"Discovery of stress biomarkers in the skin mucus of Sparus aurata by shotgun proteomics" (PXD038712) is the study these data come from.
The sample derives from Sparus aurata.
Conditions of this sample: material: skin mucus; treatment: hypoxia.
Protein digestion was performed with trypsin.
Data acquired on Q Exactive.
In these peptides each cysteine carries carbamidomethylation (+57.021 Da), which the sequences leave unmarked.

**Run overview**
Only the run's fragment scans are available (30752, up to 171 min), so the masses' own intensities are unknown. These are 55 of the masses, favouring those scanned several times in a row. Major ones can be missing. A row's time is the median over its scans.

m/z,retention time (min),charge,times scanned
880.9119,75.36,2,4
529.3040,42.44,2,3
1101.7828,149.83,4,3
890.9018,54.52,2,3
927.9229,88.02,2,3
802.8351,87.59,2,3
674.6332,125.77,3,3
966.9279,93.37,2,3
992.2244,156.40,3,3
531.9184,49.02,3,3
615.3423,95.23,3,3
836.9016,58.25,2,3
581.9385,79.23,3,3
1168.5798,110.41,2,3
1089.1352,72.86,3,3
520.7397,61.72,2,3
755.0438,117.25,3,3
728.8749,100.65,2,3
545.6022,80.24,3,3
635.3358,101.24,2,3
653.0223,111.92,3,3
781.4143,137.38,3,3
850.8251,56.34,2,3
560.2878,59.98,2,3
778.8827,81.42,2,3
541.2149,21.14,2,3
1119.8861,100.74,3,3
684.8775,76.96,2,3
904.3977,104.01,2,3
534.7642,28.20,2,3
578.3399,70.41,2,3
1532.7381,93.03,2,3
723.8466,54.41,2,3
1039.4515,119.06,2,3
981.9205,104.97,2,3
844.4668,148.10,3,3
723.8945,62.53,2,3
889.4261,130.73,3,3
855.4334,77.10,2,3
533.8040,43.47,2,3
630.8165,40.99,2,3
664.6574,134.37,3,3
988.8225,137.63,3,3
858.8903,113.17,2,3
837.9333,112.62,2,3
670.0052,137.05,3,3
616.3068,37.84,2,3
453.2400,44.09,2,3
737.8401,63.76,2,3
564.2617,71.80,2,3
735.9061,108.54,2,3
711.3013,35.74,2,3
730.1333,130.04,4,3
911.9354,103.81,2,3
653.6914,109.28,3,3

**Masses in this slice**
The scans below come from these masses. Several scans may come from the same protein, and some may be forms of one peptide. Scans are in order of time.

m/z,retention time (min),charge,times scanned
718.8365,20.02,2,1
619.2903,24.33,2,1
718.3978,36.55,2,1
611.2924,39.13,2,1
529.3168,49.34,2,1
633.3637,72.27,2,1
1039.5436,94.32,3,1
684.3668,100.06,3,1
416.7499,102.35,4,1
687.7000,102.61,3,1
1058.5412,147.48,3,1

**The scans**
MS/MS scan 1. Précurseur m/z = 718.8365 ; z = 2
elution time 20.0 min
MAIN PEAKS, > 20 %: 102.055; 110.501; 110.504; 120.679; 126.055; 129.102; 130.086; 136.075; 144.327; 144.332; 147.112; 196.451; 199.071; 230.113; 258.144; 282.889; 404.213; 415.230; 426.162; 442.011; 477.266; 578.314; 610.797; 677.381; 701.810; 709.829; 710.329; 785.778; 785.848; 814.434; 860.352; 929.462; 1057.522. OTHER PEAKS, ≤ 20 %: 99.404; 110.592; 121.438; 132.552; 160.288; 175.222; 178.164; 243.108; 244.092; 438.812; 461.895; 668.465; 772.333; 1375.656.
Rank 1: ESYQDHVTTTQK
Certainty: confident
Source protein: Ribosome binding protein 1a (RRBP1, A0A671YV38)
Assigned peaks:
* 102.055 = a1
* 129.102 = y1-H2O
* 130.086 = y1-NH3
* 136.075 = Y immonium
* 147.112 = y1
* 199.071 = b2-H2O
* 230.113 = int TQ
* 244.092 = int QD
* 258.144 = y2-NH3
* 477.266 = y4
* 578.314 = y5
* 610.797 = y10 2+
* 677.381 = y6
* 709.829 = precursor-H2O 2+
* 710.329 = precursor-H2O 2+ M+1
* 814.434 = y7
* 929.462 = y8
* 1057.522 = y9

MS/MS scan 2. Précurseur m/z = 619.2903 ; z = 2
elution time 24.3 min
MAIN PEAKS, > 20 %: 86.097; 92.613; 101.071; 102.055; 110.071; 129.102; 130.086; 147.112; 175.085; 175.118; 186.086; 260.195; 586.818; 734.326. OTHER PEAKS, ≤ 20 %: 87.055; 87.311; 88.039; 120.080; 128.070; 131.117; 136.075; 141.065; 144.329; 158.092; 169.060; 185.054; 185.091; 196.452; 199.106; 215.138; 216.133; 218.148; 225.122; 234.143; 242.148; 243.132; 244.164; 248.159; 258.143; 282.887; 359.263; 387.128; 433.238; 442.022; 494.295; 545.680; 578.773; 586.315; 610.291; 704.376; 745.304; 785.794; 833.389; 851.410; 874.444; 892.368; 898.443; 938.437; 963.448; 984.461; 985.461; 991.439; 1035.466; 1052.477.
Rank 1: ANNSM(+15.99)DTEVLK
Certainty: confident
Source protein: AP-2 complex subunit alpha (AP2A1, A0A671YC99)
Assigned peaks:
* 86.097 = L/I immonium
* 87.055 = N immonium
* 88.039 = D immonium
* 102.055 = E immonium
* 129.102 = y1-H2O
* 130.086 = y1-NH3
* 147.112 = y1
* 158.092 = a2
* 169.060 = b2-NH3
* 186.086 = b2
* 260.195 = y2
* 359.263 = y3
* 704.376 = y6
* 851.410 = y7
* 874.444 = y8-CH4SO
* 938.437 = y8
* 1035.466 = y9-NH3
* 1052.477 = y9

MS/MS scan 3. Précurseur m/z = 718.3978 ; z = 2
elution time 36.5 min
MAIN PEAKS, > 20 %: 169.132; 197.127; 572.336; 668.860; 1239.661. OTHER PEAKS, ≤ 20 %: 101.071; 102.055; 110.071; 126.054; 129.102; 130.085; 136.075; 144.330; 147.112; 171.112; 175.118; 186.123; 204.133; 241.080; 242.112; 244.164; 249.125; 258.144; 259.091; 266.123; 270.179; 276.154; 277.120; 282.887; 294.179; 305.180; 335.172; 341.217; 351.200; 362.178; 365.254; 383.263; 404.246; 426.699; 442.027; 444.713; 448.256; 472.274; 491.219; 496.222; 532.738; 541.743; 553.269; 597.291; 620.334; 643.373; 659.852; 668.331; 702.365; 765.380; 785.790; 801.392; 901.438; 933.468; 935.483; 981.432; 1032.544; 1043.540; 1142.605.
Rank 1: VPPVGSQQAPAVTGK
Certainty: confident
Source protein: Ribosome binding protein 1a (RRBP1, A0A671YV38)
Assigned peaks:
* 101.071 = Q immonium
* 129.102 = y1-H2O
* 130.085 = y1-NH3
* 147.112 = y1
* 169.132 = a2
* 171.112 = int AV
* 186.123 = y2-H2O
* 197.127 = b2
* 204.133 = y2
* 258.144 = int VTG
* 294.179 = b3
* 305.180 = y3
* 351.200 = int PPVG
* 404.246 = y4
* 572.336 = y6
* 597.291 = int PVGSQQ
* 620.334 = y13 2+
* 643.373 = y7
* 659.852 = y14-H2O 2+
* 668.860 = y14 2+
* 1032.544 = b11
* 1043.540 = y11
* 1142.605 = y12
* 1239.661 = y13

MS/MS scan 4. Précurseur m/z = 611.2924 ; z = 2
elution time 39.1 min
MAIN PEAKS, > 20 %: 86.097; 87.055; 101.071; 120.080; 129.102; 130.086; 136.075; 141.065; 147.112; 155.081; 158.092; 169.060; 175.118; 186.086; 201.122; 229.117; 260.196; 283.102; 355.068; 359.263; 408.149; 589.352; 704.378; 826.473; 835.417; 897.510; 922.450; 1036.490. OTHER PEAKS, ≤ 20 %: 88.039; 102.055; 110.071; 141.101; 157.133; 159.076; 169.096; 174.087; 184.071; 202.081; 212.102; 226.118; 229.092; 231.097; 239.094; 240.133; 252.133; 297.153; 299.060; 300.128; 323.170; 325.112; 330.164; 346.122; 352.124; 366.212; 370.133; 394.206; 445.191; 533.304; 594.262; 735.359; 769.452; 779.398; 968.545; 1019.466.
Against scan 2, this peptide measures about 16.00 Da lighter. Recurring here: that scan's b2, y1, y2, y3 and y6. Shifted by that mass: scan 2's y7 to 835.417, y8 to 922.450, y9 to 1036.490.
Rank 1: ANNSMDTEVLK
Certainty: confident
Source protein: AP-2 complex subunit alpha (AP2A1, A0A671YC99)
Assigned peaks:
* 86.097 = L/I immonium
* 87.055 = N immonium
* 88.039 = D immonium
* 102.055 = E immonium
* 129.102 = y1-H2O
* 130.086 = y1-NH3
* 147.112 = y1
* 158.092 = a2
* 169.060 = b2-NH3
* 174.087 = int NS-CO
* 184.071 = int NS-H2O
* 186.086 = b2
* 201.122 = int EV-CO
* 202.081 = int NS
* 229.092 = int NN
* 229.117 = int EV
* 231.097 = int TE
* 260.196 = y2
* 283.102 = b3-NH3
* 300.128 = b3
* 330.164 = int TEV
* 346.122 = int DTE
* 359.263 = y3
* 370.133 = b4-NH3
* 445.191 = int DTEV
* 589.352 = y5
* 704.378 = y6
* 835.417 = y7
* 922.450 = y8
* 1019.466 = y9-NH3
* 1036.490 = y9

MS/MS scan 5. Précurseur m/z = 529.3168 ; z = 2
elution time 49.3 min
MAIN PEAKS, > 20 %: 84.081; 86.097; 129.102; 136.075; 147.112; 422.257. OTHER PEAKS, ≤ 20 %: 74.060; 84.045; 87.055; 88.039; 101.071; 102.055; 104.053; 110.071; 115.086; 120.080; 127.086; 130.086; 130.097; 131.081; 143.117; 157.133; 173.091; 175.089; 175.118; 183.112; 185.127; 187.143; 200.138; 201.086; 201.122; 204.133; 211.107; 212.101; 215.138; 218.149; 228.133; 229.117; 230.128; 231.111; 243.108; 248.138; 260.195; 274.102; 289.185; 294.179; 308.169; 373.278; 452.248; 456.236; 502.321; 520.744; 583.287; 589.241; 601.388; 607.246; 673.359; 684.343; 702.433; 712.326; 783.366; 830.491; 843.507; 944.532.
Rank 1: INQTVEIIK
Certainty: confident
Source protein: Septin (SEPTIN5, A0A671TJT1)
Assigned peaks:
* 74.060 = T immonium
* 84.045 = E-H2O immonium
* 84.081 = K-NH3 immonium
* 86.097 = L/I immonium
* 87.055 = N immonium
* 101.071 = Q immonium
* 102.055 = E immonium
* 129.102 = y1-H2O
* 130.086 = y1-NH3
* 147.112 = y1
* 200.138 = a2
* 211.107 = b2-NH3
* 228.133 = b2
* 260.195 = y2
* 373.278 = y3
* 502.321 = y4
* 601.388 = y5
* 702.433 = y6
* 830.491 = y7
* 944.532 = y8

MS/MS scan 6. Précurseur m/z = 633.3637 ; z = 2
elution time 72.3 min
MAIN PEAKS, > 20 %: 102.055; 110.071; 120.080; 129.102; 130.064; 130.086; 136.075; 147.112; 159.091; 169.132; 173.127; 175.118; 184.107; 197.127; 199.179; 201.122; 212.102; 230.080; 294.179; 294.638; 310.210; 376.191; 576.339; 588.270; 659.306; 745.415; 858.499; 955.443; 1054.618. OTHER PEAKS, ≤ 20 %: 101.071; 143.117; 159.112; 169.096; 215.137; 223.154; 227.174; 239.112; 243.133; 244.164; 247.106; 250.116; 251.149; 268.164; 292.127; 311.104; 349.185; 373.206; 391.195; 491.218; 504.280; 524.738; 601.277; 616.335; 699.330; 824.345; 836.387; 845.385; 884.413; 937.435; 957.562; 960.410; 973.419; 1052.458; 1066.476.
Rank 1: NPPVLIPSSVSR
Certainty: confident
Source protein: Complement component 5 (c5, A0A671TKG8)
Assigned peaks:
* 175.118 = y1
* 184.107 = a2
* 212.102 = b2
* 292.127 = b3-NH3
* 391.195 = b4-NH3
* 504.280 = b5-NH3
* 576.339 = y11 2+
* 745.415 = y7
* 858.499 = y8
* 957.562 = y9
* 1054.618 = y10
Apparently also in the isolation window: SLETHFEEFK [z=2] - y1 147.112, b2 201.122, y2 294.179, y5 699.330, y6 836.387, y7 937.435, b8 973.419, y8 1066.476

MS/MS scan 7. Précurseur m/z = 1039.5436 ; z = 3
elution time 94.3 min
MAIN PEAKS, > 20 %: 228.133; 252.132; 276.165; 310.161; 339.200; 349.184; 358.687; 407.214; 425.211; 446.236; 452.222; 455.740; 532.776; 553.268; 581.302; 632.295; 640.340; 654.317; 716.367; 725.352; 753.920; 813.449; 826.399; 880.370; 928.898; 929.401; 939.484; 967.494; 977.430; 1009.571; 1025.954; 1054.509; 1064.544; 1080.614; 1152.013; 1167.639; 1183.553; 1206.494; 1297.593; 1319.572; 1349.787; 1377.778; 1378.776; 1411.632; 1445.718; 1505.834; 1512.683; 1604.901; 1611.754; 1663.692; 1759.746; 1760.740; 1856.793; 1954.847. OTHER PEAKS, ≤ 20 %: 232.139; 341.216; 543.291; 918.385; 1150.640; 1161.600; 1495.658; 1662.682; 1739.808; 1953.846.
Rank 1: VQLTQSRPVASPIQVTNNEDITATTGYGR
Certainty: fairly confident
Source protein: Complement component 5 (c5, A0A671TKG8)
Assigned peaks:
* 228.133 = b2
* 232.139 = y2
* 339.200 = int PIQ
* 341.216 = b3
* 452.222 = y4
* 553.268 = y5
* 654.317 = y6
* 725.352 = y7
* 813.449 = b7
* 826.399 = y8
* 939.484 = y9
* 1009.571 = b9
* 1054.509 = y10
* 1080.614 = b10
* 1167.639 = b11
* 1183.553 = y11
* 1297.593 = y12
* 1349.787 = a13
* 1377.778 = b13
* 1378.776 = b13 M+1
* 1411.632 = y13
* 1495.658 = y14-NH3
* 1505.834 = b14
* 1512.683 = y14
* 1604.901 = b15
* 1611.754 = y15
* 1739.808 = y16
Apparently also in the isolation window: APAGGAPPPPPPGPPPPPMDLGGSSGGGDSGPDTR [z=3] - y2 276.165, b6 425.211, y6 632.295, b9 716.367, y10 918.385, b13 1064.544, b14 1161.600, y14 1206.494, y15 1319.572, y18 1662.682, y19 1759.746, y20 1856.793, y21 1953.846

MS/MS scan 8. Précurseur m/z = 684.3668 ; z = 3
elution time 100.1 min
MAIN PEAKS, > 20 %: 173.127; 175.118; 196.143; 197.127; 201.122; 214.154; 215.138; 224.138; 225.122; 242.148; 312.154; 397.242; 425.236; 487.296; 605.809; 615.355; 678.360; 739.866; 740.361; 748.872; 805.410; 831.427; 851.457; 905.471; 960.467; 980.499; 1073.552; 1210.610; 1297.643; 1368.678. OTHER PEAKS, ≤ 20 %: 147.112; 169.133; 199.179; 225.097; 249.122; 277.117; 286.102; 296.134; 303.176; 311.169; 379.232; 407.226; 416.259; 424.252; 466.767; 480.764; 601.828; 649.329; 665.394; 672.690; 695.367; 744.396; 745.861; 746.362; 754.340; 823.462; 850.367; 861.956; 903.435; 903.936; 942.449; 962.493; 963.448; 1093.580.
Rank 1: QLSLLQASHLESEQALQR
Certainty: confident
Source protein: Ribosome binding protein 1a (RRBP1, A0A671YV38)
Assigned peaks:
* 173.127 = int LS-CO
* 175.118 = y1
* 201.122 = int LS
* 214.154 = a2
* 224.138 = b2-H2O
* 225.097 = int SH
* 225.122 = b2-NH3
* 242.148 = b2
* 296.134 = int ASH
* 303.176 = y2
* 311.169 = b3-H2O
* 312.154 = b3-NH3
* 416.259 = y3
* 424.252 = b4-H2O
* 425.236 = b4-NH3
* 480.764 = b9-H2O 2+
* 487.296 = y4
* 601.828 = b11-H2O 2+
* 605.809 = y10 2+
* 615.355 = y5
* 649.329 = y11 2+
* 665.394 = b6-H2O
* 678.360 = precursor-H2O 3+
* 739.866 = y13-H2O 2+
* 740.361 = y13-NH3 2+
* 744.396 = y6
* 748.872 = y13 2+
* 805.410 = y14 2+
* 823.462 = b8-H2O
* 831.427 = y7
* 861.956 = y15 2+
* 905.471 = y16 2+
* 960.467 = y8
* 1073.552 = y9
* 1210.610 = y10
* 1297.643 = y11
* 1368.678 = y12

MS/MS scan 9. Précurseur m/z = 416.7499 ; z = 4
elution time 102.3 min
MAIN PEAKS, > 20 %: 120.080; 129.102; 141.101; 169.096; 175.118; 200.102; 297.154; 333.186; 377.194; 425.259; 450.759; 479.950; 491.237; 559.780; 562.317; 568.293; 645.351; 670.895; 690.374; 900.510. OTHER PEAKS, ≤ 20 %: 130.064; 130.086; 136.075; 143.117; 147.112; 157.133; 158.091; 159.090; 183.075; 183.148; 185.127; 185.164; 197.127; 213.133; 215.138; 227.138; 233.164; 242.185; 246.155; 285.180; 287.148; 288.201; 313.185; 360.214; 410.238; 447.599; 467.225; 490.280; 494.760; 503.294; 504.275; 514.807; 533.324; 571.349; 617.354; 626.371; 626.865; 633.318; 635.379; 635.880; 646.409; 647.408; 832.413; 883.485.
Rank 1: (+42.01)-ALPAQLKPIQHHLR
Certainty: confident
Source protein: Vacuolar protein sorting-associated protein VTA1 homolog (VTA1, A0A671TWW8)
Assigned peaks:
* 158.091 = y1-NH3
* 175.118 = y1
* 213.133 = y3 2+
* 227.138 = b2
* 288.201 = y2
* 297.154 = int PAQ
* 313.185 = int AQL
* 360.214 = y12 4+
* 410.238 = int LPAQ
* 425.259 = y3
* 447.599 = y11 3+
* 450.759 = y7 2+
* 479.950 = y12 3+
* 514.807 = y8 2+
* 562.317 = y4
* 571.349 = y9 2+
* 626.865 = y10-NH3 2+
* 635.379 = y10 2+
* 635.880 = y10 2+ M+1
* 670.895 = y11 2+
* 690.374 = y5
* 883.485 = y7-NH3
* 900.510 = y7

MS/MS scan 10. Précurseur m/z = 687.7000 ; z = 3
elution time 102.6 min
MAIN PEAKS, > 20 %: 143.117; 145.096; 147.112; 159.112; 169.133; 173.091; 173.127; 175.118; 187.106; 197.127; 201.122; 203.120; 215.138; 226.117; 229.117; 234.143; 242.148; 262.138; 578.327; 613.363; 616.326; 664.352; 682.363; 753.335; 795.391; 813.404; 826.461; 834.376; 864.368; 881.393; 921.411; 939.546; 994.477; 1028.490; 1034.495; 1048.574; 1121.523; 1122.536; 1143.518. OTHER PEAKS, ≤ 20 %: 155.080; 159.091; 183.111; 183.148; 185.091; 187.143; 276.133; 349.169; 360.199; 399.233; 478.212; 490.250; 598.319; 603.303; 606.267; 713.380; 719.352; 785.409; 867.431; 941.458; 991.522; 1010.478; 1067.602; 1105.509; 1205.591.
Rank 1: ATSIKDPILQLQFQEDSK
Certainty: confident
Source protein: Complement component 5 (c5, A0A671TKG8)
Assigned peaks:
* 145.096 = a2
* 147.112 = y1
* 155.080 = b2-H2O
* 173.091 = b2
* 234.143 = y2
* 242.148 = b5-H2O 2+
* 349.169 = y3
* 478.212 = y4
* 598.319 = b6-H2O
* 606.267 = y5
* 616.326 = b6
* 713.380 = b7
* 753.335 = y6
* 826.461 = b8
* 864.368 = y7-NH3
* 881.393 = y7
* 939.546 = b9
* 994.477 = y8
* 1067.602 = b10
* 1105.509 = y9-NH3
* 1122.536 = y9

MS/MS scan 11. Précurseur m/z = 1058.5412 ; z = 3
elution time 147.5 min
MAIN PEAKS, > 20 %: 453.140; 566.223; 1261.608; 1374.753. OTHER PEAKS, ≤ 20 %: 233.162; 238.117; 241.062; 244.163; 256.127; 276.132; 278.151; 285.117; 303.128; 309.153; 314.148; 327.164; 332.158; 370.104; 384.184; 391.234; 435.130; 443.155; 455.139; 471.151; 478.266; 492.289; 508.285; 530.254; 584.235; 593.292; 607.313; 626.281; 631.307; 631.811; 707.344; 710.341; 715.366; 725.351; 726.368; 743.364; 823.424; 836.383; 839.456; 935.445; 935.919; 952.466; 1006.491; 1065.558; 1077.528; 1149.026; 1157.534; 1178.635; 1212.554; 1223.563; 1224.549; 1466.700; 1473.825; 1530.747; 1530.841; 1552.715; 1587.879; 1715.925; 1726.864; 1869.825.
Rank 1: AAPASAGSLLVDVFSEAGPTAPSAAVNDDGFLR
Certainty: fairly confident
Source protein: AP-2 complex subunit alpha (AP2A1, A0A671YC99)
Assigned peaks:
* 492.289 = y4
* 530.254 = y10-H2O 2+
* 607.313 = y5
* 631.307 = y12 2+
* 631.811 = y12 2+ M+1
* 726.368 = b9
* 836.383 = y7
* 839.456 = b10
* 935.445 = y8
* 1006.491 = y9
* 1077.528 = y10
* 1261.608 = y12
* 1530.747 = y15

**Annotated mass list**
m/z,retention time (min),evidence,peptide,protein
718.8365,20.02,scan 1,ESYQDHVTTTQK,RRBP1
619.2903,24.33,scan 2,ANNSM(+15.99)DTEVLK,AP2A1
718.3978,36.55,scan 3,VPPVGSQQAPAVTGK,RRBP1
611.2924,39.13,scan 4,ANNSMDTEVLK,AP2A1
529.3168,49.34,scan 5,INQTVEIIK,SEPTIN5
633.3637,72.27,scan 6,NPPVLIPSSVSR,Complement component 5 (A0A671TKG8)
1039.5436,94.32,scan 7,VQLTQSRPVASPIQVTNNEDITATTGYGR,Complement component 5 (A0A671TKG8)
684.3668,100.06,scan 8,QLSLLQASHLESEQALQR,RRBP1
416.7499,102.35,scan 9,(+42.01)-ALPAQLKPIQHHLR,VTA1
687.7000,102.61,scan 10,ATSIKDPILQLQFQEDSK,Complement component 5 (A0A671TKG8)
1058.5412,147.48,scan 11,AAPASAGSLLVDVFSEAGPTAPSAAVNDDGFLR,AP2A1

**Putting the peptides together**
- Scans 1, 3 and 8: 3 peptides of Ribosome binding protein 1a (RRBP1, A0A671YV38). These scans cover residues 271-285, 429-440 and 530-547 of its 1092 residues.
- Scans 2, 4 and 11: 2 peptides of AP-2 complex subunit alpha (AP2A1, A0A671YC99). These scans cover residues 678-710 and 901-911 of its 989 residues.
- Scans 6, 7 and 10: 3 peptides of Complement component 5 (c5, A0A671TKG8). These scans cover residues 277-288, 1164-1181 and 1338-1366 of its 1691 residues.